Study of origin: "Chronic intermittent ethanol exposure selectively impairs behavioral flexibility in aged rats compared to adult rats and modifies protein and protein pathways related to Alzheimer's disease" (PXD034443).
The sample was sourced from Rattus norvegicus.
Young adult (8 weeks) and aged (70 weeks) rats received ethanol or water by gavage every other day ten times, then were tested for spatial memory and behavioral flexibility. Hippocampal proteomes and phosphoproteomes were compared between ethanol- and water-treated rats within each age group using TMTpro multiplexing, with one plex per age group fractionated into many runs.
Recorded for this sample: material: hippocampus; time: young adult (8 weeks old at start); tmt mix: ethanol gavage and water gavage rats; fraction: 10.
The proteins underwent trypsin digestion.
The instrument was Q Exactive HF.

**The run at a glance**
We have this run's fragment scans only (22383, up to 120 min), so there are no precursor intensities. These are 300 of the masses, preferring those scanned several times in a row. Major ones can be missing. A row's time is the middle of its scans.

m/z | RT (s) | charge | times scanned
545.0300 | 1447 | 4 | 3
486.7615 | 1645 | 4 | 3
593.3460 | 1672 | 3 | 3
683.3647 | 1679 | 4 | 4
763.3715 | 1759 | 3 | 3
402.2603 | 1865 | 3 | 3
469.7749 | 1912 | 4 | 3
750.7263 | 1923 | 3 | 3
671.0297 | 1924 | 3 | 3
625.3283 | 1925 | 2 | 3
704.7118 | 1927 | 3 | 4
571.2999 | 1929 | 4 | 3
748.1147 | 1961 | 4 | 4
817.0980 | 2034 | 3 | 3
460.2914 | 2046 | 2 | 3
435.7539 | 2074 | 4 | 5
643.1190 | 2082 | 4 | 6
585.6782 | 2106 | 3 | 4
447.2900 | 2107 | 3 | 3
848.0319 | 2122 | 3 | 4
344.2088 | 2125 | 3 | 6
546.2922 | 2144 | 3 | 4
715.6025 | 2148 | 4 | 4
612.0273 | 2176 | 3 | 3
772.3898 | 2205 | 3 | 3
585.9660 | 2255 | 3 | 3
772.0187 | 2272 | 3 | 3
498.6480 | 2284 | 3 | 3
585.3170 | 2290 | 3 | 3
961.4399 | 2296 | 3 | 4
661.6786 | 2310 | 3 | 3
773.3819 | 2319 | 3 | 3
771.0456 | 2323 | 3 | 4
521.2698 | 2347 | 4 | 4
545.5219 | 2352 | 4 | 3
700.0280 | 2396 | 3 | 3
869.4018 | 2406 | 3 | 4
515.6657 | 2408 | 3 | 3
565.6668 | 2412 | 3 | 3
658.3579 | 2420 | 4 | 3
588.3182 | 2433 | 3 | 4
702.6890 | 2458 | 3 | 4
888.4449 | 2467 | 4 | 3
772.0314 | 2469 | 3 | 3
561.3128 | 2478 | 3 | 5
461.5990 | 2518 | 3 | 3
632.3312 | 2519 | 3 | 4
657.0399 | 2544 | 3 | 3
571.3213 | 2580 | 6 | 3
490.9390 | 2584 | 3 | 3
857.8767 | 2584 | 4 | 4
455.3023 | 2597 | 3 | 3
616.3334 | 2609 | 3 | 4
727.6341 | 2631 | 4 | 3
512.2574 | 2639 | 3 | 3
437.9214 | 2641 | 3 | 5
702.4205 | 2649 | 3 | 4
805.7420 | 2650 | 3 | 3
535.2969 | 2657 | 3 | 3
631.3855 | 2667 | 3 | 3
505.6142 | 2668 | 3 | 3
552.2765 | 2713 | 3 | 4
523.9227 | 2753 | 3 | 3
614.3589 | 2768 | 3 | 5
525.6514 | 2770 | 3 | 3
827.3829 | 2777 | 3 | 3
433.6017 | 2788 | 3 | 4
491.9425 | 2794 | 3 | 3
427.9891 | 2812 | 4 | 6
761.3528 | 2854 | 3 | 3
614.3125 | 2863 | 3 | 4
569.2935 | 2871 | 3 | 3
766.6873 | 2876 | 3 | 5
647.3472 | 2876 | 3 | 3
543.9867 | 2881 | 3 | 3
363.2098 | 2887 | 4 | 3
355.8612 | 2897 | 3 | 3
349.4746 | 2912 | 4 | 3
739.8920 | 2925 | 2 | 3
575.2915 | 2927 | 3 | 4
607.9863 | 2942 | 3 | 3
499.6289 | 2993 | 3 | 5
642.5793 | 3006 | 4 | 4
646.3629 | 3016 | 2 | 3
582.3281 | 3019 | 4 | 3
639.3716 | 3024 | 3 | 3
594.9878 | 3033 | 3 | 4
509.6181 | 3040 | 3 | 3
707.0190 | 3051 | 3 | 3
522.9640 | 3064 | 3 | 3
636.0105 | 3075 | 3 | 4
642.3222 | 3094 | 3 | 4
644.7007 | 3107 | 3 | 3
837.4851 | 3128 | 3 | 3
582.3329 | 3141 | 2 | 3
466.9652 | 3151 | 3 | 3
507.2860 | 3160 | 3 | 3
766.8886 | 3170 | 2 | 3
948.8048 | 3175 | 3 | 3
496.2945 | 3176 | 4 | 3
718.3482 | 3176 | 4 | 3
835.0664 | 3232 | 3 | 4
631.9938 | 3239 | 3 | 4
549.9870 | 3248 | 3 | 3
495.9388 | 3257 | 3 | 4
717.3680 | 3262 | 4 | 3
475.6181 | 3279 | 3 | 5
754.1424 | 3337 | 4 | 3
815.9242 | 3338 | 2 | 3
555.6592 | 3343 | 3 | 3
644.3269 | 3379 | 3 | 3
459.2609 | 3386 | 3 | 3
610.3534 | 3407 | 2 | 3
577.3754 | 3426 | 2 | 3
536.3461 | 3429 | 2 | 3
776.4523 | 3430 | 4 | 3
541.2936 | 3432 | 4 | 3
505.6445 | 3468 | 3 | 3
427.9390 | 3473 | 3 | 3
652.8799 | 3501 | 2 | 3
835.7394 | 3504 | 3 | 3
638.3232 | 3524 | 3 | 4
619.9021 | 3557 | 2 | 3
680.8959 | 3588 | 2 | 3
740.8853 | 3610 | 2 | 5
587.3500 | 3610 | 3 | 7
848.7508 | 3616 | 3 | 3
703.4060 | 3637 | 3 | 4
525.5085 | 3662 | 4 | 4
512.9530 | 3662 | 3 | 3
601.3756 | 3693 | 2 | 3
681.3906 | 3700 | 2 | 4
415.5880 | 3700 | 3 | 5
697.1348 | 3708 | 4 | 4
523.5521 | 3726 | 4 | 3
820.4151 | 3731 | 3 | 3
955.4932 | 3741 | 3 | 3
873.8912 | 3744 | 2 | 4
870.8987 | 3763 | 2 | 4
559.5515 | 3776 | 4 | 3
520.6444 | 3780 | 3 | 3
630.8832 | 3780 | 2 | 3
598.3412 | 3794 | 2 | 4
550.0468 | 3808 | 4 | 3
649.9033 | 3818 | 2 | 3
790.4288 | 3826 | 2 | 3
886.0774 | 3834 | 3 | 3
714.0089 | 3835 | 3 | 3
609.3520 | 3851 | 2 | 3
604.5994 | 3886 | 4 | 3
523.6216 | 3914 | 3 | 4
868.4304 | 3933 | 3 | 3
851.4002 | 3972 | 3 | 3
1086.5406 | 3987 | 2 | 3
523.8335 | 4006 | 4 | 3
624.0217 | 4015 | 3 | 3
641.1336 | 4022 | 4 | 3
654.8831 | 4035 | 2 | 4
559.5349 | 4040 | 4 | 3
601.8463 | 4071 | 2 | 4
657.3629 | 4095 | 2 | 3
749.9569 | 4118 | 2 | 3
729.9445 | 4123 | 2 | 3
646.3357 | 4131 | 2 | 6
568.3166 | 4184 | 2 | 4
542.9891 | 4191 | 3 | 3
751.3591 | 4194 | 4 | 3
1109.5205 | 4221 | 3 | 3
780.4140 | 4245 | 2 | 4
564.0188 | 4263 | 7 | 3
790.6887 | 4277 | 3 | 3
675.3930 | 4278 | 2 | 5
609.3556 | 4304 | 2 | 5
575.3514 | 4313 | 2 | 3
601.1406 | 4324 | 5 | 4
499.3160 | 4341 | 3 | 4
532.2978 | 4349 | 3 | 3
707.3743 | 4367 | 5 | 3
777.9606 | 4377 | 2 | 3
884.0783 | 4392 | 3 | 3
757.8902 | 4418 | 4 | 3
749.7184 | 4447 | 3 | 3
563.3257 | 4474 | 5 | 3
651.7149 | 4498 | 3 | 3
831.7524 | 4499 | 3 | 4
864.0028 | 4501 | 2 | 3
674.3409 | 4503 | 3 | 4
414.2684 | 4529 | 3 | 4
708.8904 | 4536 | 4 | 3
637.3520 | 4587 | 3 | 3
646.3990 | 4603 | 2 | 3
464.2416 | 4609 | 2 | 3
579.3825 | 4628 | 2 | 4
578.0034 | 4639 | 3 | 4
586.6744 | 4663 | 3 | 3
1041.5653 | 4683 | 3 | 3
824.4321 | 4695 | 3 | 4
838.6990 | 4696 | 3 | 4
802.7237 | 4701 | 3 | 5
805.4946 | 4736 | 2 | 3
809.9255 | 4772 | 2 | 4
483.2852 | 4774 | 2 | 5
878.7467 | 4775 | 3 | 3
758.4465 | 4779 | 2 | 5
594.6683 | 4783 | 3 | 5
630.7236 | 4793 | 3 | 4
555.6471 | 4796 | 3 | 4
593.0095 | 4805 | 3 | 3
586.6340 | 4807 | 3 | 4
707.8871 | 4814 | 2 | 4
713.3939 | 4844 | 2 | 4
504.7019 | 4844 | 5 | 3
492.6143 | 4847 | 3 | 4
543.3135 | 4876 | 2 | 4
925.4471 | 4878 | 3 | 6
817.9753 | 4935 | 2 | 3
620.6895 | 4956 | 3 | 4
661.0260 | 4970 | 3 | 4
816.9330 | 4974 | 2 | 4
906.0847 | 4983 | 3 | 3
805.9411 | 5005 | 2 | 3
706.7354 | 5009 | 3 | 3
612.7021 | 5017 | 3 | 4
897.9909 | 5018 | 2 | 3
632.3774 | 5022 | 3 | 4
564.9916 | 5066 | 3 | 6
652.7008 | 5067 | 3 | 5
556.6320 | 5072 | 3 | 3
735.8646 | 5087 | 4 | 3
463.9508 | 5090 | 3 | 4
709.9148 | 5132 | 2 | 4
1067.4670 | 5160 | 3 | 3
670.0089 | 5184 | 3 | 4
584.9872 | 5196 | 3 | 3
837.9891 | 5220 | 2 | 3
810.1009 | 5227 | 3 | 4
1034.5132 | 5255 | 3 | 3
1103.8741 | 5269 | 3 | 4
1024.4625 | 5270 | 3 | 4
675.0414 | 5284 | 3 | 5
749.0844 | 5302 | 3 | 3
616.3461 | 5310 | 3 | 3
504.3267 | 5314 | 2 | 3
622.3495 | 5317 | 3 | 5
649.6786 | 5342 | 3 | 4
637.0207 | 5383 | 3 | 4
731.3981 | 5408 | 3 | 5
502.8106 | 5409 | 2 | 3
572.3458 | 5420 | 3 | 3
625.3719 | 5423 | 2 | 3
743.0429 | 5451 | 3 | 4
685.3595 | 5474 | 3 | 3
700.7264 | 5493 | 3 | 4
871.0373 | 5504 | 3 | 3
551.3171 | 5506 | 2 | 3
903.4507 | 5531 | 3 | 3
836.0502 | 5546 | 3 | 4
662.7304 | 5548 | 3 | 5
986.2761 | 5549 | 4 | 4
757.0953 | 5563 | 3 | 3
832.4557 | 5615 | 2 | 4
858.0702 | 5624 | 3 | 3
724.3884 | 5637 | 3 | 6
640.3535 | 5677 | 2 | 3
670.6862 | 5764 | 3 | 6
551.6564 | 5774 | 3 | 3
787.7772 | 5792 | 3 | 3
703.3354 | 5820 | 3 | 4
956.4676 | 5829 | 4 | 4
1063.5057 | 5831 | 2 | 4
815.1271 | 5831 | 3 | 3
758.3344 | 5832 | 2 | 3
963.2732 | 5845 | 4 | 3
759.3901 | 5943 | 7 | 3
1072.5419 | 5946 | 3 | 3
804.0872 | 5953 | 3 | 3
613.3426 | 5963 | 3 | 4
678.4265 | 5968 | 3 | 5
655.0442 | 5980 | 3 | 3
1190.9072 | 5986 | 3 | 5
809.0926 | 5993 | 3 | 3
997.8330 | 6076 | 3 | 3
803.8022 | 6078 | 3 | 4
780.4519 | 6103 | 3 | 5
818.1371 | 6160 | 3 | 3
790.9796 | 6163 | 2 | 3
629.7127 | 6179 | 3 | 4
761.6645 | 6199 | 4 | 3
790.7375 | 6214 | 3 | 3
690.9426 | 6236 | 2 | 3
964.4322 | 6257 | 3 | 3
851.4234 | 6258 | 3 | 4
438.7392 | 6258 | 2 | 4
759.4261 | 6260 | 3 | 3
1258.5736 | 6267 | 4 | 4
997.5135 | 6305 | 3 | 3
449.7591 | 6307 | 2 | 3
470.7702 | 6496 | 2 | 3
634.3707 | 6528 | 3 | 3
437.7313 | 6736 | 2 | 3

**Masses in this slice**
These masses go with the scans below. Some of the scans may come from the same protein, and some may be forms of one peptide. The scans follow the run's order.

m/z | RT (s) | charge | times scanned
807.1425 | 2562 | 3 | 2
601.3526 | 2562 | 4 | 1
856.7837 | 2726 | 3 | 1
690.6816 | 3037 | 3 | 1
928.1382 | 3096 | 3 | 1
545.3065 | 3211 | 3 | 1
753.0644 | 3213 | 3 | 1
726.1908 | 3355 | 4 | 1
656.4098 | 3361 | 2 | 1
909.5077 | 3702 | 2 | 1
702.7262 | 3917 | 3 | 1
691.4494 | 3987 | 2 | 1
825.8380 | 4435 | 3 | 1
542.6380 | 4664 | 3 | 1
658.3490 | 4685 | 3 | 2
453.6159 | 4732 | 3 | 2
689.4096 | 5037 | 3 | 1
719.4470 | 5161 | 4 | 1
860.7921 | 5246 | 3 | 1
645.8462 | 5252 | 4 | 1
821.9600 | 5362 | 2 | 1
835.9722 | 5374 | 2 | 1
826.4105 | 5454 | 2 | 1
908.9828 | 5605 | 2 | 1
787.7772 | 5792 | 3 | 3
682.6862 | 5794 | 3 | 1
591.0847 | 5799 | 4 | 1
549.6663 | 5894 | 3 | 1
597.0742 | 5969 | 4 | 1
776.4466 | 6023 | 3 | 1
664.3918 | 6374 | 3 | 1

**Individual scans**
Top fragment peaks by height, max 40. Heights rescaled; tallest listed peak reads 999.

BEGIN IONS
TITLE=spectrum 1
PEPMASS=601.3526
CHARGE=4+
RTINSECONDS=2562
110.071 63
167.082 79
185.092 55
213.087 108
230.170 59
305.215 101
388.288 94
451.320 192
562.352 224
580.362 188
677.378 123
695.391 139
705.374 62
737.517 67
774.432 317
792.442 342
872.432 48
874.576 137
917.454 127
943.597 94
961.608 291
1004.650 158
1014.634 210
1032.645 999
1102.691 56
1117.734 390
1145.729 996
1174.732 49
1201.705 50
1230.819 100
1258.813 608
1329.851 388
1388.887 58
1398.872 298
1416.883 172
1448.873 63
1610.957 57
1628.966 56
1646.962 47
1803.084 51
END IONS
Peak identities: 110.071 -> immonium H; 167.082 -> internal SP-H2O; 185.092 -> internal SP; 213.087 -> internal PD; 305.215 -> cleaved tag; 451.320 -> y1; 562.352 -> y2-H2O; 580.362 -> y2; 677.378 -> y3-H2O; 695.391 -> y3; 737.517 -> b1; 774.432 -> y4-H2O; 792.442 -> y4; 872.432 -> y5-NH3; 874.576 -> b2; 943.597 -> b3-H2O; 961.608 -> b3; 1004.650 -> a4; 1014.634 -> b4-H2O; 1032.645 -> b4; 1117.734 -> a5; 1145.729 -> b5; 1201.705 -> parent++; 1230.819 -> a6; 1258.813 -> b6; 1329.851 -> b7; 1388.887 -> a8; 1398.872 -> b8-H2O; 1416.883 -> b8; 1610.957 -> b10
Peptide matches: {"(tmtpro)-K(tmtpro)HSAILASPN(-nh3)PDEK(tmtpro)": "medium, 75%", "none of these": "very low, 25%"}

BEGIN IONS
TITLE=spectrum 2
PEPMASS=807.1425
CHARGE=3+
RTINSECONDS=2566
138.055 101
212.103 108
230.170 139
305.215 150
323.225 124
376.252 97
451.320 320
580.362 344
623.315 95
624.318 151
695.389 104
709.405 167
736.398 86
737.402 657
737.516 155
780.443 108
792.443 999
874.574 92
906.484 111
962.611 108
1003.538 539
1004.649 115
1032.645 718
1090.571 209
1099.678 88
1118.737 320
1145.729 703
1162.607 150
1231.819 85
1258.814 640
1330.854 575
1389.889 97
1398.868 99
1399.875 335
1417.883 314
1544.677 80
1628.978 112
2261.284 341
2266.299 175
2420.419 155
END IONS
Peak identities: 212.103 -> internal PN; 305.215 -> cleaved tag; 451.320 -> y1; 580.362 -> y2; 695.389 -> y3; 737.516 -> b1; 792.443 -> y4; 874.574 -> b2; 906.484 -> y5; 1003.538 -> y6; 1004.649 -> a4; 1032.645 -> b4; 1090.571 -> y7; 1145.729 -> b5; 1258.814 -> b6; 1398.868 -> b8-H2O
Peptide matches: {"(tmtpro)-K(tmtpro)HSAILASPNPDEK(tmtpro)": "high, 99%"}

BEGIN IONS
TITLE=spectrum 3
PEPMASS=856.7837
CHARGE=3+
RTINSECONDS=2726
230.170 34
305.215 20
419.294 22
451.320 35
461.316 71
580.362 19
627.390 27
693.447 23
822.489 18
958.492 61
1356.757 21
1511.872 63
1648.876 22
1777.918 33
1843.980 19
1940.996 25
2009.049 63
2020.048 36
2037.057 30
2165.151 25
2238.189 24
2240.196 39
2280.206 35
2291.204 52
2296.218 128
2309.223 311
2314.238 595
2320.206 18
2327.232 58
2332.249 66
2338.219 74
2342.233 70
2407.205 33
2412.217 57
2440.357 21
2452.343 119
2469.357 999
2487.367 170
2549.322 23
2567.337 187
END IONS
Peak identities: 305.215 -> cleaved tag; 451.320 -> y1; 461.316 -> b1; 580.362 -> y2; 627.390 -> b3-H3PO4; 693.447 -> y3; 822.489 -> y4; 958.492 -> b6-H3PO4; 1648.876 -> b9-H3PO4; 1777.918 -> b10-H3PO4; 1843.980 -> y10; 2020.048 -> b12-H3PO4
Peptide matches: {"(tmtpro)-RPS(ph)ESDK(tmtpro)EEELEK(tmtpro)": "medium, 75%", "(tmtpro)-RPSES(ph)DK(tmtpro)EEELEK(tmtpro)": "very low, 15%"}
These differ only in where the modification sits.

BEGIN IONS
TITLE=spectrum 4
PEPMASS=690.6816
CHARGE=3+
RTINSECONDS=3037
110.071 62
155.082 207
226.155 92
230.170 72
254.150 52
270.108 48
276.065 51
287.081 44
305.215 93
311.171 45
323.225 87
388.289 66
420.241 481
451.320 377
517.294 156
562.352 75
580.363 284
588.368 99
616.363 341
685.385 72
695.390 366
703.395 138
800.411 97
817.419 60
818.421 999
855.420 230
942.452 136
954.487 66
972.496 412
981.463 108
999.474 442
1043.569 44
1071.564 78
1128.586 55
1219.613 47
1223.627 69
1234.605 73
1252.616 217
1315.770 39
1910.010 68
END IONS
Peak identities: 155.082 -> internal PG; 254.150 -> internal PGV; 270.108 -> internal DPG; 276.065 -> internal C(cam)D; 305.215 -> cleaved tag; 311.171 -> internal PGVG; 420.241 -> b1; 451.320 -> y1; 517.294 -> b2; 562.352 -> y2-H2O; 580.363 -> y2; 588.368 -> a3; 616.363 -> b3; 685.385 -> b4-H2O; 695.390 -> y3; 703.395 -> b4; 800.411 -> b5-H2O; 818.421 -> b5; 855.420 -> y4; 942.452 -> y5; 954.487 -> b7-H2O; 972.496 -> b7; 981.463 -> y6-H2O; 999.474 -> y6; 1043.569 -> a8; 1071.564 -> b8; 1128.586 -> b9; 1234.605 -> y9-H2O; 1252.616 -> y9
Peptide matches: {"(tmtpro)-DPVSDPGVGSC(cam)DEK(tmtpro)": "high, 99%"}

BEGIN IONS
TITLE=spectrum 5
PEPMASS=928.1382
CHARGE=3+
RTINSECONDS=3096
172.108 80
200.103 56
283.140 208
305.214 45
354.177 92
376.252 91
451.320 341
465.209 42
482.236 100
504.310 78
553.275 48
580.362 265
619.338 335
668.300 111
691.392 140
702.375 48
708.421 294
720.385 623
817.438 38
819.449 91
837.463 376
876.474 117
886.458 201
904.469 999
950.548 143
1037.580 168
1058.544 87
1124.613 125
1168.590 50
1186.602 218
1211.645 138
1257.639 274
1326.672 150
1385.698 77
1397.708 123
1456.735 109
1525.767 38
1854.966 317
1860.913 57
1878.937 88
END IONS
Peak identities: 172.108 -> internal QA-CO; 200.103 -> internal QA; 283.140 -> internal PGQ; 305.214 -> cleaved tag; 354.177 -> internal PGQA; 376.252 -> b1; 451.320 -> y1; 482.236 -> internal PGQAQ; 504.310 -> b2; 553.275 -> internal PGQAQA; 580.362 -> y2; 619.338 -> b3; 691.392 -> y3-NH3; 702.375 -> b4-H2O; 708.421 -> y3; 720.385 -> b4; 817.438 -> b5; 819.449 -> y4-H2O; 837.463 -> y4; 876.474 -> a6; 886.458 -> b6-H2O; 904.469 -> b6; 950.548 -> y5; 1037.580 -> y6; 1058.544 -> b8; 1124.613 -> y7; 1168.590 -> b9-H2O; 1186.602 -> b9; 1211.645 -> y8; 1257.639 -> b10; 1326.672 -> y9; 1385.698 -> b11; 1397.708 -> y10; 1456.735 -> b12; 1525.767 -> y11; 1860.913 -> y15-H2O; 1878.937 -> y15
Peptide matches: {"(tmtpro)-AQN(deam)TPSPGQAQADSSSLEQEK(tmtpro)": "high, 99%"}

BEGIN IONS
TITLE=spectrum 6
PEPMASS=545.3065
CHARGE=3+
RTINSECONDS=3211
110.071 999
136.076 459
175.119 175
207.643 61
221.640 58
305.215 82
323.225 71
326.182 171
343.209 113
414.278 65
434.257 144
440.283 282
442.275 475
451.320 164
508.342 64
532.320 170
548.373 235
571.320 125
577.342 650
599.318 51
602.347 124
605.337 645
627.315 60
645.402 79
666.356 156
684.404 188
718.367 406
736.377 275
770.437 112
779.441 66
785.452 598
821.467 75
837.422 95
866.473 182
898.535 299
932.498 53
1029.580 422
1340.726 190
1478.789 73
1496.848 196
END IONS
Peak identities: 110.071 -> immonium H; 136.076 -> immonium Y; 175.119 -> y1; 221.640 -> b1++; 305.215 -> cleaved tag; 326.182 -> y3-NH3; 343.209 -> y3; 414.278 -> a1; 442.275 -> b1; 571.320 -> y5; 577.342 -> a2; 605.337 -> b2; 684.404 -> y6; 718.367 -> b3-H2O; 736.377 -> b3; 785.452 -> y7; 898.535 -> y8; 932.498 -> b5-H2O; 1029.580 -> y9
Peptide matches: {"(tmtpro)-HYMITLEVPAR": "high, 99%"}

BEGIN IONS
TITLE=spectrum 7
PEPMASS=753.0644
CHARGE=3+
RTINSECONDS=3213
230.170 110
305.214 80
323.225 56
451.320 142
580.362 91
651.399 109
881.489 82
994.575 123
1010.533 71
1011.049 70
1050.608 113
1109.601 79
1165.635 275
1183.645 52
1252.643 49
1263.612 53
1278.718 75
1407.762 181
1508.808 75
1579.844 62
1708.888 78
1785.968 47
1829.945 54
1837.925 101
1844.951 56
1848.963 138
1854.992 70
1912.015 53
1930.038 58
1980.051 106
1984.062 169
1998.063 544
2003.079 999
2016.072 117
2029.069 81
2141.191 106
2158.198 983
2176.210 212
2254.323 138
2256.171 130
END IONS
Peak identities: 305.214 -> cleaved tag; 451.320 -> y1; 580.362 -> y2; 651.399 -> y3; 881.489 -> y5; 994.575 -> y6; 1050.608 -> b4-H3PO4; 1109.601 -> y7; 1165.635 -> b5-H3PO4; 1263.612 -> b5; 1278.718 -> b6-H3PO4; 1407.762 -> b7-H3PO4; 1508.808 -> b8-H3PO4; 1579.844 -> b9-H3PO4; 1708.888 -> b10-H3PO4; 1785.968 -> y10
Peptide matches: {"(tmtpro)-S(ph)K(tmtpro)EDDLETAEK(tmtpro)": "fairly high, 95%"}

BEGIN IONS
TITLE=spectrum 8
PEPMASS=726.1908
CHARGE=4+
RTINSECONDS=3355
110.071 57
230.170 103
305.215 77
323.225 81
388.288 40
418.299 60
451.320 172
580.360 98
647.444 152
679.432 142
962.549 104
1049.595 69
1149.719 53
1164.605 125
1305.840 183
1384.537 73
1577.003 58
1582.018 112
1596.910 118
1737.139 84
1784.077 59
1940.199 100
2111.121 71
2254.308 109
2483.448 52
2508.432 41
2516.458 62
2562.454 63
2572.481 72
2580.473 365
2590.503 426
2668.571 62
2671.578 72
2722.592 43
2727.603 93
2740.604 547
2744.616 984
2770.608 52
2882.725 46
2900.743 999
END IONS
Peak identities: 305.215 -> cleaved tag; 418.299 -> b1; 451.320 -> y1; 647.444 -> y3; 962.549 -> b6; 1164.605 -> b8; 1305.840 -> y6; 1596.910 -> b9; 1940.199 -> y9
Peptide matches: {"(tmtpro)-LTQSLDSDK(tmtpro)PK(tmtpro)EPVK(tmtpro)": "high, 99%"}

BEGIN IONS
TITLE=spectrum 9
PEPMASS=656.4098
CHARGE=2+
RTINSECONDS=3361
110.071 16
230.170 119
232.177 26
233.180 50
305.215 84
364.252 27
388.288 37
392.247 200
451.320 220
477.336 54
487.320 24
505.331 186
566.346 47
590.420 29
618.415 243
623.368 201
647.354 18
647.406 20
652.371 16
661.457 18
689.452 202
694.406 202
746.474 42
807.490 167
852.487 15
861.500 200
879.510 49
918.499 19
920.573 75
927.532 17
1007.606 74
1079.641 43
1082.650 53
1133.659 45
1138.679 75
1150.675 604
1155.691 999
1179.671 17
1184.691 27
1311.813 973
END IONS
Peak identities: 305.215 -> cleaved tag; 364.252 -> a1; 392.247 -> b1; 451.320 -> y1; 477.336 -> a2; 487.320 -> b2-H2O; 505.331 -> b2; 566.346 -> y2; 590.420 -> a3; 618.415 -> b3; 623.368 -> y3; 647.406 -> parent-H2O++; 661.457 -> a4; 689.452 -> b4; 694.406 -> y4; 746.474 -> b5; 807.490 -> y5; 861.500 -> b6; 920.573 -> y6; 1311.813 -> parent
Peptide matches: {"(tmtpro)-SILAGDK(tmtpro)": "high, 99%"}

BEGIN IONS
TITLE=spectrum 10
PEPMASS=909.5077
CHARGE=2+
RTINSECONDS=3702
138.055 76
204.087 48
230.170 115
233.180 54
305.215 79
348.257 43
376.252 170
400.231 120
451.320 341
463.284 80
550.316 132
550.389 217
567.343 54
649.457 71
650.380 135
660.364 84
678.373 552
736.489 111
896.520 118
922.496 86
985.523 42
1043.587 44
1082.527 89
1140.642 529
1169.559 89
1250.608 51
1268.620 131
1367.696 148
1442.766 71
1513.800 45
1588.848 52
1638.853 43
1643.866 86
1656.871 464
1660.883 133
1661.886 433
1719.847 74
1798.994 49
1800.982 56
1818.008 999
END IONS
Peak identities: 305.215 -> cleaved tag; 348.257 -> a1; 376.252 -> b1; 451.320 -> y1; 463.284 -> b2; 550.316 -> b3; 550.389 -> y2; 649.457 -> y3; 650.380 -> a4; 660.364 -> b4-H2O; 678.373 -> b4; 736.489 -> y4; 896.520 -> y5; 922.496 -> b6; 1043.587 -> y6; 1082.527 -> b7; 1140.642 -> y7; 1169.559 -> b8; 1250.608 -> b9-H2O; 1268.620 -> b9; 1367.696 -> b10; 1442.766 -> y10; 1818.008 -> parent
Peptide matches: {"(tmtpro)-ASSQPFC(cam)SVVK(tmtpro)": "high, 99%"}

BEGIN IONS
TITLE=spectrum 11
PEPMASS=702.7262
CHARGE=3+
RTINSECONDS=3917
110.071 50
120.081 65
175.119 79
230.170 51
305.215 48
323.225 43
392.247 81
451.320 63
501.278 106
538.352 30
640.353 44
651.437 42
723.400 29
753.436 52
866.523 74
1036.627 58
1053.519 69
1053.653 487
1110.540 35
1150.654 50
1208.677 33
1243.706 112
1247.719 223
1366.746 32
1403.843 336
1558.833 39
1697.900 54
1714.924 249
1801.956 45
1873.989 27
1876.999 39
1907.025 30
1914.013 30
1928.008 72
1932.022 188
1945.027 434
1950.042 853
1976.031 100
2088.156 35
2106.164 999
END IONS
Peak identities: 120.081 -> immonium F; 175.119 -> y1; 305.215 -> cleaved tag; 392.247 -> b1; 501.278 -> y4; 640.353 -> y5-NH3; 723.400 -> b4; 753.436 -> y6-NH3; 866.523 -> y7-NH3; 1036.627 -> y9-NH3; 1053.519 -> b8; 1053.653 -> y9; 1110.540 -> b9; 1208.677 -> y11-NH3; 1366.746 -> y13-NH3; 1697.900 -> y16-NH3; 1714.924 -> y16; 2106.164 -> parent
Peptide matches: {"(tmtpro)-SPSFGTGDGLLLRPQTR": "fairly high, 90%"}

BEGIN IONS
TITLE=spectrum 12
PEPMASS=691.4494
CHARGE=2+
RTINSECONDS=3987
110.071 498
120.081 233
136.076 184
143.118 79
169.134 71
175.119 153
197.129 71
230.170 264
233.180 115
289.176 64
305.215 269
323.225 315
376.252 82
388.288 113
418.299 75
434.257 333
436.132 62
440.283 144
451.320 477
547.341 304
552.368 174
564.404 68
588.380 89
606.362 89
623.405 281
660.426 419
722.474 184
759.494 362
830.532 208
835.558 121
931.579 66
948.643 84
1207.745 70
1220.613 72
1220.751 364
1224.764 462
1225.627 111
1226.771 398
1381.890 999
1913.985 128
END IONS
Peak identities: 305.215 -> cleaved tag; 434.257 -> b1; 451.320 -> y1; 547.341 -> b2; 552.368 -> y2; 623.405 -> y3; 660.426 -> b3; 722.474 -> y4; 759.494 -> b4; 830.532 -> b5; 835.558 -> y5; 931.579 -> b6; 948.643 -> y6; 1381.890 -> parent
Peptide matches: {"(tmtpro)-EIIVATK(tmtpro)": "fairly high, 95%", "(tmtpro)-ELLVATK(tmtpro)": "very low, 5%"}
I/L variants: identical fragment masses.

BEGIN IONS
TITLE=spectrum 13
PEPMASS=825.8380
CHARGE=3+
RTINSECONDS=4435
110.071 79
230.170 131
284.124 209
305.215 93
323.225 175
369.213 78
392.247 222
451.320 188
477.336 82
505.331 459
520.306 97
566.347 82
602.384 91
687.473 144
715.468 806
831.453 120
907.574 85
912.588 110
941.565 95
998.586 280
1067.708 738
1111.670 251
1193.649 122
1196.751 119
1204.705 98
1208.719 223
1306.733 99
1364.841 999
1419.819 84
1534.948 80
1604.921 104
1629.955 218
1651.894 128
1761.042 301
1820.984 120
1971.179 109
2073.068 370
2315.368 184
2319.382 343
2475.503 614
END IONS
Peak identities: 284.124 -> internal PEG; 305.215 -> cleaved tag; 392.247 -> b1; 451.320 -> y1; 477.336 -> a2; 505.331 -> b2; 602.384 -> b3; 687.473 -> a4; 715.468 -> b4; 941.565 -> b6; 998.586 -> b7; 1067.708 -> y4; 1111.670 -> b8; 1196.751 -> y5; 1208.719 -> b9; 1364.841 -> y7; 1534.948 -> y9; 1761.042 -> y11; 1971.179 -> y13; 2475.503 -> parent
Peptide matches: {"(tmtpro)-SLPLPEGLPAEPSK(tmtpro)K(tmtpro)": "high, 99%"}

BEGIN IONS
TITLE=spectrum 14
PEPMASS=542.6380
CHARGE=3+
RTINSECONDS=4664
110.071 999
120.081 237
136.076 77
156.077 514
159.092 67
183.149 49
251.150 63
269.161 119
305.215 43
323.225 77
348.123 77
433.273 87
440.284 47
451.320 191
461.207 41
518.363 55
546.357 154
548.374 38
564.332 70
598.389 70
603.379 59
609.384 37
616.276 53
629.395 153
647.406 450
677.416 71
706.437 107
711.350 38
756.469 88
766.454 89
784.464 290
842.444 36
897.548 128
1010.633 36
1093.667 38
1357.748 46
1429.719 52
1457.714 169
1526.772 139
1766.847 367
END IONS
Peak identities: 110.071 -> immonium H; 156.077 -> y1; 251.150 -> y2-H2O; 269.161 -> y2; 305.215 -> cleaved tag; 348.123 -> internal TMD; 433.273 -> b2; 461.207 -> internal ITMD; 518.363 -> a3; 546.357 -> b3; 616.276 -> y5; 629.395 -> b4-H2O; 647.406 -> b4; 711.350 -> y6-H2O; 756.469 -> a5; 766.454 -> b5-H2O; 784.464 -> b5; 842.444 -> y7; 897.548 -> b6; 1010.633 -> b7; 1093.667 -> b8-H2O; 1357.748 -> b10
Peptide matches: {"(tmtpro)-AGLTHIITMDLH": "fairly high, 90%", "(tmtpro)-AGLTHLITMDLH": "very low, 10%"}
I/L variants: identical fragment masses.

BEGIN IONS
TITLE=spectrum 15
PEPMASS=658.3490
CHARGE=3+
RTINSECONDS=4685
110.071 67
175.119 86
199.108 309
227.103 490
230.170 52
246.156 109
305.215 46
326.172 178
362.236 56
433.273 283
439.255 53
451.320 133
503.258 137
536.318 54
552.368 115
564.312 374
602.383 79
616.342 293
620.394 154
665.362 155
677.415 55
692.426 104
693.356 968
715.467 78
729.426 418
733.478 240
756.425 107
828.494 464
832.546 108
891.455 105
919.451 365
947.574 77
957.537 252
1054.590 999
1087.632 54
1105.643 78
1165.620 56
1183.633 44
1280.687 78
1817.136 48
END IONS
Peak identities: 175.119 -> y1; 199.108 -> internal EP-CO; 227.103 -> internal EP; 246.156 -> y2; 305.215 -> cleaved tag; 326.172 -> internal PEV; 362.236 -> b1; 433.273 -> b2; 439.255 -> internal PEVL; 503.258 -> y4; 536.318 -> a3; 564.312 -> b3; 616.342 -> y5; 665.362 -> a4; 693.356 -> b4; 729.426 -> y6; 828.494 -> y7; 891.455 -> a6; 919.451 -> b6; 957.537 -> y8; 1054.590 -> y9; 1165.620 -> y10-H2O; 1183.633 -> y10; 1280.687 -> y11
Peptide matches: {"(tmtpro)-GAMEPEPEVLLQEAR": "high, 99%"}
Another precursor seems to contribute: (tmtpro)-TLTIVDTGIGM(ox)TK(tmtpro), charge 3, m/z 658.72; its peaks: 451.320 -> y1; 552.368 -> y2; 620.394 -> b3; 733.478 -> b4; 756.425 -> y4; 832.546 -> b5; 947.574 -> b6; 1105.643 -> b8

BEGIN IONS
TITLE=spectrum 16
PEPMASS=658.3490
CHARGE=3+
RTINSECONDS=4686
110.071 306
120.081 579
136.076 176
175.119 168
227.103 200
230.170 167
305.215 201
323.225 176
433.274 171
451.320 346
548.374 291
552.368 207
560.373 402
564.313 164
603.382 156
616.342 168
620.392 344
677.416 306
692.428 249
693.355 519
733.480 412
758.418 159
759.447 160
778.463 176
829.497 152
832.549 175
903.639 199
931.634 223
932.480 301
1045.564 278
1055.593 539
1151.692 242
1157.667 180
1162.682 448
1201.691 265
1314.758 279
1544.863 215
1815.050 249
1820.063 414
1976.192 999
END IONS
The same precursor as scan 15 and at about the same time. Shared peaks include scan 15's b2, b3, b4, y1 and y5.
Peak identities: 175.119 -> y1; 305.215 -> cleaved tag; 433.274 -> b2; 564.313 -> b3; 616.342 -> y5; 693.355 -> b4
Peptide matches: {"(tmtpro)-GAMEPEPEVLLQEAR": "fairly high, 90%"}

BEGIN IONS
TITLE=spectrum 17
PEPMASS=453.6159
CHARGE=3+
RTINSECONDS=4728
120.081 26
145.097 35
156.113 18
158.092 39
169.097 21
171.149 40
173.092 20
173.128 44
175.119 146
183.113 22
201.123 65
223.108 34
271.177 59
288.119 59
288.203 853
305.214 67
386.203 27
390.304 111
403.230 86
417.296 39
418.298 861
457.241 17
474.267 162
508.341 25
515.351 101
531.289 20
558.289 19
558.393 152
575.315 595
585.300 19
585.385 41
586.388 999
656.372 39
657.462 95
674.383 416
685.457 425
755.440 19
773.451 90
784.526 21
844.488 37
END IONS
Peak identities: 145.097 -> internal TA-CO; 158.092 -> y1-NH3; 169.097 -> internal PA; 173.092 -> internal TA; 173.128 -> internal VT-CO; 175.119 -> y1; 183.113 -> internal VT-H2O; 201.123 -> internal VT; 271.177 -> y2-NH3; 288.119 -> internal TAD; 288.203 -> y2; 305.214 -> cleaved tag; 386.203 -> y3-NH3; 390.304 -> a1; 403.230 -> y3; 418.298 -> b1; 457.241 -> y4-NH3; 474.267 -> y4; 515.351 -> b2; 558.289 -> y5-NH3; 558.393 -> a3; 575.315 -> y5; 586.388 -> b3; 656.372 -> y6-H2O; 657.462 -> a4; 674.383 -> y6; 685.457 -> b4; 755.440 -> y7-H2O; 773.451 -> y7; 784.526 -> b5; 844.488 -> y8
Peptide matches: {"(tmtpro)-LPAVVTADLR": "high, 99%"}

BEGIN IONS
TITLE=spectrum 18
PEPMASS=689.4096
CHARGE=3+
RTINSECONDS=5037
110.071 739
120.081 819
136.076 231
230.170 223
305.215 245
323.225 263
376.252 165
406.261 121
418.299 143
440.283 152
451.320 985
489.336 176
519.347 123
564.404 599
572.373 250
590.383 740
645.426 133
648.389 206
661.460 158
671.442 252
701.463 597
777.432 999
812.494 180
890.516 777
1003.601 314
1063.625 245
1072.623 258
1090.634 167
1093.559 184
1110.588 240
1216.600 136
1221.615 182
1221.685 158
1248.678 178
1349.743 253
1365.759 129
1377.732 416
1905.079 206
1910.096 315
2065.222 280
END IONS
Peak identities: 110.071 -> immonium H; 120.081 -> immonium F; 305.215 -> cleaved tag; 406.261 -> b1; 451.320 -> y1; 519.347 -> b2; 564.404 -> y2; 648.389 -> b3; 701.463 -> y3; 777.432 -> b4; 812.494 -> y4-NH3; 890.516 -> b5; 1003.601 -> b6; 1063.625 -> y6; 1072.623 -> b7-H2O; 1090.634 -> b7; 1365.759 -> b9
Peptide matches: {"(tmtpro)-TIEEIISFQHLK(tmtpro)": "high, 99%"}

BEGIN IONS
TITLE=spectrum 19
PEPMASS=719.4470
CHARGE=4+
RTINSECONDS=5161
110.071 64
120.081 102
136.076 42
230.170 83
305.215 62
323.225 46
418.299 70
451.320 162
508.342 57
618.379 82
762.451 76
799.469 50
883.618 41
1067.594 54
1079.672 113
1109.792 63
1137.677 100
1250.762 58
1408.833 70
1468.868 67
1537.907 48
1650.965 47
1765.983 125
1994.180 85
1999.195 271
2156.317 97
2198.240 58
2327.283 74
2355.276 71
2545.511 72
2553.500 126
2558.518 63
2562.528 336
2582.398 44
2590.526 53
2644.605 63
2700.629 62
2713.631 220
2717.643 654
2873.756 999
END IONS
Peak identities: 305.215 -> cleaved tag; 418.299 -> b1; 451.320 -> y1; 883.618 -> y2; 1079.672 -> b4; 1109.792 -> y4; 1408.833 -> b7; 1650.965 -> b9; 1765.983 -> b10
Peptide matches: {"(tmtpro)-IK(tmtpro)NDVTELEDLIK(tmtpro)K(tmtpro)": "fairly high, 90%"}

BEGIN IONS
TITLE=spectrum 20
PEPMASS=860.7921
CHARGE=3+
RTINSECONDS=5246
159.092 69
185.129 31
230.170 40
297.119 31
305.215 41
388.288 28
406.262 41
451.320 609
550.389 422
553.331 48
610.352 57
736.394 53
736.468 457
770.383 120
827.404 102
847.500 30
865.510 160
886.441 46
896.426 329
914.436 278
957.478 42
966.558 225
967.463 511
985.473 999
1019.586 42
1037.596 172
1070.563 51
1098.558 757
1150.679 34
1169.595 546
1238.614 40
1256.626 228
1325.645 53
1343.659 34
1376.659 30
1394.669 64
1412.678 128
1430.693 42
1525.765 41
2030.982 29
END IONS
Peak identities: 159.092 -> immonium W; 185.129 -> internal AI; 305.215 -> cleaved tag; 406.262 -> b1; 451.320 -> y1; 550.389 -> y2; 553.331 -> b2; 610.352 -> b3; 736.468 -> y3; 770.383 -> b4; 827.404 -> b5; 847.500 -> y4-H2O; 865.510 -> y4; 886.441 -> a6; 896.426 -> b6-H2O; 914.436 -> b6; 957.478 -> a7; 966.558 -> y5; 967.463 -> b7-H2O; 985.473 -> b7; 1019.586 -> y6-H2O; 1037.596 -> y6; 1070.563 -> a8; 1098.558 -> b8; 1150.679 -> y7; 1169.595 -> b9; 1238.614 -> b10-H2O; 1256.626 -> b10; 1325.645 -> b11-H2O; 1343.659 -> b11; 1412.678 -> b12-H2O; 1430.693 -> b12; 1525.765 -> b13-H2O; 2030.982 -> b17
Peptide matches: {"(tmtpro)-TFGC(cam)GSAIASSSLATEWVK(tmtpro)": "high, 99%"}

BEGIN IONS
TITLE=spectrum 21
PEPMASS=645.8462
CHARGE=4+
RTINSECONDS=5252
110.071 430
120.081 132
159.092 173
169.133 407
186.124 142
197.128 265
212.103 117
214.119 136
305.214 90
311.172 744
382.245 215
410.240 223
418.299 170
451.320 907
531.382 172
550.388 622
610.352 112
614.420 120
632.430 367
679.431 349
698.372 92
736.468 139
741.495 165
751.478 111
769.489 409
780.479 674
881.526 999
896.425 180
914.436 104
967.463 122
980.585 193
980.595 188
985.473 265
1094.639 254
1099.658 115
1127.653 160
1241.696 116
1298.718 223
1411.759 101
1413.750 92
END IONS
The same neutral mass as scan 20, in a different charge state and at about the same time. The peaks in common include that scan's b3, b6, b7, y1, y2 and y3.
Peak identities: 120.081 -> immonium F; 159.092 -> immonium W; 305.214 -> cleaved tag; 451.320 -> y1; 550.388 -> y2; 610.352 -> b3; 736.468 -> y3; 896.425 -> b6-H2O; 914.436 -> b6; 967.463 -> b7-H2O; 985.473 -> b7
Peptide matches: {"(tmtpro)-TFGC(cam)GSAIASSSLATEWVK(tmtpro)": "fairly high, 90%"}

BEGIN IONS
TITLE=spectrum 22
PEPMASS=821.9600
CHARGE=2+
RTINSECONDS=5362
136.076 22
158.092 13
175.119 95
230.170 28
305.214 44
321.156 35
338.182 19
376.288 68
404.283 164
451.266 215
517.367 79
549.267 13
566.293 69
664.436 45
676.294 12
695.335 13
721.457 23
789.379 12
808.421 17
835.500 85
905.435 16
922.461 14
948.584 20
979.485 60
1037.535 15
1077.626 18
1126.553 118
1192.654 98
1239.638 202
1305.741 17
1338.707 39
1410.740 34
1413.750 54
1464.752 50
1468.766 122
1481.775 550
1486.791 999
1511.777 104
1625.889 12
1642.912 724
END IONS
Peak identities: 136.076 -> immonium Y; 158.092 -> y1-NH3; 175.119 -> y1; 305.214 -> cleaved tag; 321.156 -> y2-NH3; 338.182 -> y2; 376.288 -> a1; 404.283 -> b1; 451.266 -> y3; 517.367 -> b2; 549.267 -> y4-NH3; 566.293 -> y4; 664.436 -> b3; 695.335 -> y5; 721.457 -> b4; 808.421 -> y6; 835.500 -> b5; 905.435 -> y7-NH3; 922.461 -> y7; 948.584 -> b6; 979.485 -> y8; 1077.626 -> b7; 1126.553 -> y9; 1192.654 -> b8; 1239.638 -> y10; 1305.741 -> b9; 1642.912 -> parent
Peptide matches: {"(tmtpro)-VIFGNIEDIYR": "high, 99%"}

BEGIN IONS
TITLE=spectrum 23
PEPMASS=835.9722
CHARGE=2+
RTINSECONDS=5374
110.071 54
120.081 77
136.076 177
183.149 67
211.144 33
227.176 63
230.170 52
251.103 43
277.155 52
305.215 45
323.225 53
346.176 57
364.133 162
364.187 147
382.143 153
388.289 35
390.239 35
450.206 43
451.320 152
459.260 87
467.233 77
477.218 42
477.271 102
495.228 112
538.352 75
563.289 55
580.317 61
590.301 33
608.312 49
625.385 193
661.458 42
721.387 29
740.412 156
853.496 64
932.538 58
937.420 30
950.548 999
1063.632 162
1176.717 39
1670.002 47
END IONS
Peak identities: 136.076 -> immonium Y; 183.149 -> internal LP-CO; 211.144 -> internal LP; 227.176 -> internal LL; 251.103 -> internal SY; 277.155 -> internal YL; 305.215 -> cleaved tag; 346.176 -> internal SYL-H2O; 364.133 -> b3-H2O; 364.187 -> internal SYL; 382.143 -> b3; 390.239 -> internal YLL; 451.320 -> y1; 467.233 -> a4; 477.218 -> b4-H2O; 477.271 -> internal SYLL; 495.228 -> b4; 538.352 -> y2; 580.317 -> a5; 590.301 -> b5-H2O; 608.312 -> b5; 625.385 -> y3; 740.412 -> y4; 853.496 -> y5; 932.538 -> y6-H2O; 950.548 -> y6; 1063.632 -> y7; 1176.717 -> y8
Peptide matches: {"MSYLLLPLDSSK(tmtpro)": "high, 99%"}

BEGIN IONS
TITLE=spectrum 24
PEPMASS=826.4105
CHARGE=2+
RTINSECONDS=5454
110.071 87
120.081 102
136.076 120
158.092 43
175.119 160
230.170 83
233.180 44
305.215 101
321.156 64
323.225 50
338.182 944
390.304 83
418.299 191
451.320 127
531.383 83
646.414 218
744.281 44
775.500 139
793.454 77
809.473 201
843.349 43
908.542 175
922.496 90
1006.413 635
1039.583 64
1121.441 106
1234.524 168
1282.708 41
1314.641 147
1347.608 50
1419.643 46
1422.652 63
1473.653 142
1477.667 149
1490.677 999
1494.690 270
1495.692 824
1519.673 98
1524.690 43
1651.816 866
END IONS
Peak identities: 136.076 -> immonium Y; 158.092 -> y1-NH3; 175.119 -> y1; 305.215 -> cleaved tag; 321.156 -> y2-NH3; 338.182 -> y2; 390.304 -> a1; 418.299 -> b1; 531.383 -> b2; 646.414 -> b3; 744.281 -> y5; 809.473 -> b4; 843.349 -> y6; 908.542 -> b5; 1006.413 -> y7; 1039.583 -> b6; 1121.441 -> y8; 1234.524 -> y9; 1314.641 -> b8; 1651.816 -> parent
Peptide matches: {"(tmtpro)-LLDYVMC(cam)DYR": "high, 99%"}

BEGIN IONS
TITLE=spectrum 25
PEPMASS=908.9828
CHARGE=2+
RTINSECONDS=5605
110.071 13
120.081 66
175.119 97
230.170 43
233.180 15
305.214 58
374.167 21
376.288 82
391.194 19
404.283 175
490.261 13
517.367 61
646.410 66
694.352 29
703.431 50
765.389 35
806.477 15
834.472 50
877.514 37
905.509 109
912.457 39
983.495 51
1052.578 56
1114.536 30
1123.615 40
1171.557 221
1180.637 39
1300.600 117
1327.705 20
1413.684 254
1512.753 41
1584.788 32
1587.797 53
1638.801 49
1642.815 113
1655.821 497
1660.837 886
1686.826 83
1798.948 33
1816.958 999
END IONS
Peak identities: 120.081 -> immonium F; 175.119 -> y1; 305.214 -> cleaved tag; 374.167 -> y3-NH3; 376.288 -> a1; 391.194 -> y3; 404.283 -> b1; 490.261 -> y4; 517.367 -> b2; 646.410 -> b3; 694.352 -> y6; 703.431 -> b4; 765.389 -> y7; 806.477 -> a5; 834.472 -> b5; 877.514 -> a6; 905.509 -> b6; 912.457 -> y8; 983.495 -> y9; 1052.578 -> b7; 1114.536 -> y10; 1123.615 -> b8; 1171.557 -> y11; 1180.637 -> b9; 1300.600 -> y12; 1327.705 -> b10; 1413.684 -> y13; 1816.958 -> parent
Peptide matches: {"(tmtpro)-VLEGMAFAGFVSER": "high, 99%"}

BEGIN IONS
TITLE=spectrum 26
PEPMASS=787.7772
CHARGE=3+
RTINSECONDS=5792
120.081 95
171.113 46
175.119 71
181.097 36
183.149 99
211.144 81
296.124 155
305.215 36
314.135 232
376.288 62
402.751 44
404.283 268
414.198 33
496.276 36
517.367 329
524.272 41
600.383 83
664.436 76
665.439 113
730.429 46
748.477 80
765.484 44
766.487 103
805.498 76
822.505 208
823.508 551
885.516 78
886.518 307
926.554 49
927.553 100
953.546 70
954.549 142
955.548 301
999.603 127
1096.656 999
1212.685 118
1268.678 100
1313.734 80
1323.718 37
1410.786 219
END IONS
Peak identities: 120.081 -> immonium F; 175.119 -> y1; 296.124 -> internal PTD-H2O; 305.215 -> cleaved tag; 314.135 -> internal PTD; 376.288 -> a1; 404.283 -> b1; 414.198 -> internal VGEQ; 496.276 -> internal PLVGE; 517.367 -> b2; 524.272 -> internal PTDPL; 600.383 -> y5; 664.436 -> b3; 765.484 -> b4; 822.505 -> b5; 885.516 -> y8; 953.546 -> b6
Peptide matches: {"(tmtpro)-VIFTGMPTDPLVGEQVVVR": "high, 99%"}

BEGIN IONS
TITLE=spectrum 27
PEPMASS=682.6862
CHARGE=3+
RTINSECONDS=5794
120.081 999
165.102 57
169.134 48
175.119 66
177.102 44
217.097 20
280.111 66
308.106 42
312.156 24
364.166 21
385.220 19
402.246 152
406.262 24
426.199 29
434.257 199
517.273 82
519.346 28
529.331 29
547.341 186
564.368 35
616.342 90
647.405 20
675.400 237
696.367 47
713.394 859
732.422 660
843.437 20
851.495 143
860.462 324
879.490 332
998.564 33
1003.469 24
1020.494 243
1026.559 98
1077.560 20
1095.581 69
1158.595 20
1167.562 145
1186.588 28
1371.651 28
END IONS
Peak identities: 120.081 -> immonium F; 175.119 -> y1; 280.111 -> internal FC(cam)-CO; 308.106 -> internal FC(cam); 312.156 -> internal PVD; 385.220 -> y3-NH3; 402.246 -> y3; 406.262 -> a1; 426.199 -> internal PVDN; 434.257 -> b1; 517.273 -> y4; 519.346 -> a2; 529.331 -> b2-H2O; 547.341 -> b2; 616.342 -> y5; 647.405 -> a3; 675.400 -> b3; 696.367 -> y6-NH3; 713.394 -> y6; 732.422 -> b4; 843.437 -> y7-NH3; 851.495 -> a5; 860.462 -> y7; 879.490 -> b5; 998.564 -> a6; 1003.469 -> y8-NH3; 1020.494 -> y8; 1026.559 -> b6; 1158.595 -> a7; 1167.562 -> y9; 1186.588 -> b7; 1371.651 -> y11
Peptide matches: {"(tmtpro)-EIQGFFC(cam)FPVDNLR": "high, 99%"}

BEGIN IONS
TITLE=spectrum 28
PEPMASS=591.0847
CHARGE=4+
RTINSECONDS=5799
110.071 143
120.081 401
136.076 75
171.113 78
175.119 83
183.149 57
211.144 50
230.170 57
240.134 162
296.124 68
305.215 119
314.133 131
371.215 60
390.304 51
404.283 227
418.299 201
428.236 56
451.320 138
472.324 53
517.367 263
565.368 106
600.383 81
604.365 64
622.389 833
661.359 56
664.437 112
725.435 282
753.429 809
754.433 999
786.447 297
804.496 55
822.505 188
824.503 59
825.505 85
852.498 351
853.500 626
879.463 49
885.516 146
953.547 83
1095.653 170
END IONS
The same neutral mass as scan 26, in a different charge state and at about the same time. The peaks in common include scan 26's b1, b2, b3, b5, b6, y1, y5 and y8.
Peak identities: 120.081 -> immonium F; 175.119 -> y1; 296.124 -> internal PTD-H2O; 305.215 -> cleaved tag; 314.133 -> internal PTD; 404.283 -> b1; 472.324 -> y4; 517.367 -> b2; 600.383 -> y5; 664.437 -> b3; 786.447 -> y7; 804.496 -> b5-H2O; 822.505 -> b5; 885.516 -> y8; 953.547 -> b6; 1095.653 -> y10
Peptide matches: {"(tmtpro)-VIFTGMPTDPLVGEQVVVR": "high, 99%"}

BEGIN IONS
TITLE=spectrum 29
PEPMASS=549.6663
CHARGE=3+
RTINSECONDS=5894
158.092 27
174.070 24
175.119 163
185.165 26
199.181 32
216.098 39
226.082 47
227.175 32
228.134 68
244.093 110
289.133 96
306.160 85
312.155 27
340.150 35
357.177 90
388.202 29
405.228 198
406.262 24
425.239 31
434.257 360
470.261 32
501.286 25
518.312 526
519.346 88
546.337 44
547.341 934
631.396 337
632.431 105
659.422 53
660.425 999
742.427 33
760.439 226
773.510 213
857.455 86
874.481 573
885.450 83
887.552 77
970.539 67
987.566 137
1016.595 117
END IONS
Peak identities: 158.092 -> y1-NH3; 175.119 -> y1; 199.181 -> internal LI-CO; 216.098 -> internal NE-CO; 226.082 -> internal NE-H2O; 227.175 -> internal LI; 228.134 -> internal IN; 244.093 -> internal NE; 289.133 -> y2-NH3; 306.160 -> y2; 357.177 -> internal INE; 388.202 -> y3-NH3; 405.228 -> y3; 406.262 -> a1; 434.257 -> b1; 470.261 -> internal IINE; 501.286 -> y4-NH3; 518.312 -> y4; 519.346 -> a2; 547.341 -> b2; 631.396 -> y5; 632.431 -> a3; 660.425 -> b3; 742.427 -> y6-H2O; 760.439 -> y6; 773.510 -> b4; 857.455 -> y7-NH3; 874.481 -> y7; 887.552 -> b5; 970.539 -> y8-NH3; 987.566 -> y8; 1016.595 -> b6
Peptide matches: {"(tmtpro)-ELIINEILVMR": "high, 99%"}

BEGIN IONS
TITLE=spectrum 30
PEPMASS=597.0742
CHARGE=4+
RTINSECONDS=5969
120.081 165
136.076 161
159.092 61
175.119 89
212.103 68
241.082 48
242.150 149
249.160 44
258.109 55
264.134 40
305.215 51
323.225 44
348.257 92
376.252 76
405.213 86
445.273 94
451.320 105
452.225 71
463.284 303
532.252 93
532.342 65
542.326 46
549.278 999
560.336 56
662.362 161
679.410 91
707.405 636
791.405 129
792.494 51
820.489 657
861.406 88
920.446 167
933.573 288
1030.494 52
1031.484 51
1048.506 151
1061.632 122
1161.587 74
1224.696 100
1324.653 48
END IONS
Peak identities: 120.081 -> immonium F; 136.076 -> immonium Y; 175.119 -> y1; 212.103 -> internal PN; 242.150 -> internal LQ; 258.109 -> internal QE; 305.215 -> cleaved tag; 348.257 -> a1; 376.252 -> b1; 405.213 -> internal LQY; 445.273 -> b2-H2O; 452.225 -> y3; 463.284 -> b2; 532.252 -> y4-NH3; 532.342 -> a3; 542.326 -> b3-H2O; 549.278 -> y4; 560.336 -> b3; 662.362 -> y5; 679.410 -> a4; 707.405 -> b4; 791.405 -> y6; 792.494 -> a5; 820.489 -> b5; 920.446 -> y7; 933.573 -> b6; 1030.494 -> y8-H2O; 1031.484 -> y8-NH3; 1048.506 -> y8; 1061.632 -> b7; 1161.587 -> y9; 1224.696 -> b8; 1324.653 -> y10
Peptide matches: {"(tmtpro)-ASPFLLQYIQEEIPNYR": "high, 99%"}

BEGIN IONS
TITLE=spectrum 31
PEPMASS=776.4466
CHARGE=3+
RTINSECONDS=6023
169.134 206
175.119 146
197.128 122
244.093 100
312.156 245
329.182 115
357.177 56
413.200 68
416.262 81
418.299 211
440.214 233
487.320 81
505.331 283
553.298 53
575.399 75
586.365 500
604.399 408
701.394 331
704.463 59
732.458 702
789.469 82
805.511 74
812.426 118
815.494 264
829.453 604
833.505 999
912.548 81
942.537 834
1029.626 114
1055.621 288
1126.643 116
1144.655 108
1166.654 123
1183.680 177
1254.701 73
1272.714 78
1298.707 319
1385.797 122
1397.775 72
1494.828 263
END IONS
Peak identities: 169.134 -> internal PV-CO; 175.119 -> y1; 197.128 -> internal PV; 244.093 -> internal DQ; 312.156 -> internal PVD; 329.182 -> internal VQT; 357.177 -> internal DQL; 413.200 -> internal TPVD; 416.262 -> y3; 418.299 -> b1; 440.214 -> internal PVDQ; 487.320 -> b2-H2O; 505.331 -> b2; 553.298 -> internal PVDQL; 586.365 -> y5; 604.399 -> b3; 701.394 -> y6; 704.463 -> a4; 732.458 -> b4; 805.511 -> a5; 812.426 -> y7-NH3; 815.494 -> b5-H2O; 829.453 -> y7; 833.505 -> b5; 912.548 -> b6-H2O; 942.537 -> y8; 1029.626 -> b7; 1055.621 -> y9; 1126.643 -> b8-H2O; 1144.655 -> b8; 1166.654 -> y10-NH3; 1183.680 -> y10; 1254.701 -> b9-H2O; 1272.714 -> b9; 1298.707 -> y11; 1385.797 -> b10; 1397.775 -> y12; 1494.828 -> y13
Peptide matches: {"(tmtpro)-ISVQTPVDQLLQDGLQLR": "high, 99%"}

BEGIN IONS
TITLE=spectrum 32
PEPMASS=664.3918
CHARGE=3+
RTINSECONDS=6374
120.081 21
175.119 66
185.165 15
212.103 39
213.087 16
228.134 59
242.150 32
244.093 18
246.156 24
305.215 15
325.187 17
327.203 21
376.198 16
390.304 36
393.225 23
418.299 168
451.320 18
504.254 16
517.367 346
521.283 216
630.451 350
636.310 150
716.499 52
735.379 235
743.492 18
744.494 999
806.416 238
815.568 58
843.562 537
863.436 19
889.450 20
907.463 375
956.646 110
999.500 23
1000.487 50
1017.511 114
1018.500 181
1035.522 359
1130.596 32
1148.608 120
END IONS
Peak identities: 120.081 -> immonium F; 175.119 -> y1; 228.134 -> internal LN; 242.150 -> internal IQ; 244.093 -> internal DQ; 246.156 -> y2; 305.215 -> cleaved tag; 327.203 -> internal VLN; 376.198 -> y3-NH3; 390.304 -> a1; 393.225 -> y3; 418.299 -> b1; 504.254 -> y4-NH3; 517.367 -> b2; 521.283 -> y4; 630.451 -> b3; 636.310 -> y5; 716.499 -> a4; 735.379 -> y6; 744.494 -> b4; 806.416 -> y7; 815.568 -> a5; 843.562 -> b5; 889.450 -> y8-H2O; 907.463 -> y8; 956.646 -> b6; 1017.511 -> y9-H2O; 1018.500 -> y9-NH3; 1035.522 -> y9; 1130.596 -> y10-H2O; 1148.608 -> y10
Peptide matches: {"(tmtpro)-IVLNVIQTAVDQFAR": "high, 99%"}

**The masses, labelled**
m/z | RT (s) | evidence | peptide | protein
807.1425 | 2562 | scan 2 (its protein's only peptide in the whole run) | (tmtpro)-K(tmtpro)HSAILASPNPDEK(tmtpro) | Stx1a (rests on one peptide)
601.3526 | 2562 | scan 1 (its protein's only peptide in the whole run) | (tmtpro)-K(tmtpro)HSAILASPN(-nh3)PDEK(tmtpro) (uncertain) | Stx1a, if the peptide is right (rests on one peptide)
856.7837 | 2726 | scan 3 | (tmtpro)-RPS(ph)ESDK(tmtpro)EEELEK(tmtpro) (site uncertain) | Akap12
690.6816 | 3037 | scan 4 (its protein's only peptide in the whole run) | (tmtpro)-DPVSDPGVGSC(cam)DEK(tmtpro) | Sanbr (rests on one peptide)
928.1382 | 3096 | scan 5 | (tmtpro)-AQN(deam)TPSPGQAQADSSSLEQEK(tmtpro) | Sbf1
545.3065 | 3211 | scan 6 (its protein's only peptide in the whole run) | (tmtpro)-HYMITLEVPAR | Bcs1l (rests on one peptide)
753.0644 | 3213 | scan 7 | (tmtpro)-S(ph)K(tmtpro)EDDLETAEK(tmtpro) | Akap12
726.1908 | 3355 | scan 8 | (tmtpro)-LTQSLDSDK(tmtpro)PK(tmtpro)EPVK(tmtpro) | Raph1
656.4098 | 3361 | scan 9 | (tmtpro)-SILAGDK(tmtpro) | Pak1
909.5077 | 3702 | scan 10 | (tmtpro)-ASSQPFC(cam)SVVK(tmtpro) | Sfr1
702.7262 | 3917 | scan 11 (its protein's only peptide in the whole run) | (tmtpro)-SPSFGTGDGLLLRPQTR | Arhgef17 (rests on one peptide)
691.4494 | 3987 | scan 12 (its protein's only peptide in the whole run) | (tmtpro)-EIIVATK(tmtpro) | Hnrnpu (rests on one peptide)
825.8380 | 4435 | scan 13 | (tmtpro)-SLPLPEGLPAEPSK(tmtpro)K(tmtpro) | Prrt3
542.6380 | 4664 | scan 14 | (tmtpro)-AGLTHIITMDLH | Prpsap1 (or a close relative)
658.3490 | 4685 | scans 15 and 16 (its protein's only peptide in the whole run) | (tmtpro)-GAMEPEPEVLLQEAR | Cytokine receptor-like factor 3 (A6HHA1) (rests on one peptide)
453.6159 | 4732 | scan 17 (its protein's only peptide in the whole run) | (tmtpro)-LPAVVTADLR | Etfb (rests on one peptide)
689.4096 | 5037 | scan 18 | (tmtpro)-TIEEIISFQHLK(tmtpro) | Lrrc8d
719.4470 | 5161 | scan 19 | (tmtpro)-IK(tmtpro)NDVTELEDLIK(tmtpro)K(tmtpro) | Sfr1
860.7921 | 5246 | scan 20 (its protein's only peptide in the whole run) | (tmtpro)-TFGC(cam)GSAIASSSLATEWVK(tmtpro) | Iscu (rests on one peptide)
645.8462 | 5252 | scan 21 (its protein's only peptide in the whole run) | (tmtpro)-TFGC(cam)GSAIASSSLATEWVK(tmtpro) | Iscu (rests on one peptide)
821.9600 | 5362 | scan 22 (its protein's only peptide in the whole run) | (tmtpro)-VIFGNIEDIYR | Arhgef9 (rests on one peptide)
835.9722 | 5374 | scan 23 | MSYLLLPLDSSK(tmtpro) | Sbf1
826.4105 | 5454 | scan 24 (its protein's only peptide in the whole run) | (tmtpro)-LLDYVMC(cam)DYR | Trappc11 (rests on one peptide)
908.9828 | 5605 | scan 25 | (tmtpro)-VLEGMAFAGFVSER | Sbf1
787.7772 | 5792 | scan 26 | (tmtpro)-VIFTGMPTDPLVGEQVVVR | Sbf1
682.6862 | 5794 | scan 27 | (tmtpro)-EIQGFFC(cam)FPVDNLR | Prpsap1
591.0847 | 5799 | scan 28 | (tmtpro)-VIFTGMPTDPLVGEQVVVR | Sbf1
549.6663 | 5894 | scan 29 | (tmtpro)-ELIINEILVMR | Pak1 (or a close relative)
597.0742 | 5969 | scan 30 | (tmtpro)-ASPFLLQYIQEEIPNYR | Prpsap1
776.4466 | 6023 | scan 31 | (tmtpro)-ISVQTPVDQLLQDGLQLR | Sbf1
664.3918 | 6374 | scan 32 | (tmtpro)-IVLNVIQTAVDQFAR | Akap12

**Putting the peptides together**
- Scans 3, 7 and 32: 3 peptides of A-kinase anchor protein 12 (Akap12, Q5QD51). These scans cover residues 304-314, 612-624 and 1506-1520 of its 1687 residues.
- Scans 5, 23, 25, 26, 28 and 31: 5 peptides of SET binding factor 1 (Sbf1, M0RAP5). These scans cover residues 419-432, 764-775, 936-954, 967-984 and 1223-1243 of its 1893 residues.
- Scans 9 and 29: 2 peptides of Serine/threonine-protein kinase PAK 1 (Pak1, P35465). These scans cover residues 57-63 and 309-319 of its 544 residues. 1 of the peptides could also come from a close relative.
- Scans 10 and 19: 2 peptides of Swi5-dependent recombination DNA repair protein 1 homolog (Sfr1, Q6TXG9). These scans cover residues 71-81 and 186-199 of its 251 residues.
- Scans 14, 27 and 30: 3 peptides of Phosphoribosyl pyrophosphate synthase-associated protein 1 (Prpsap1, Q63468). These scans cover residues 125-136 and 139-169 of its 356 residues. 1 of the peptides could also come from a close relative.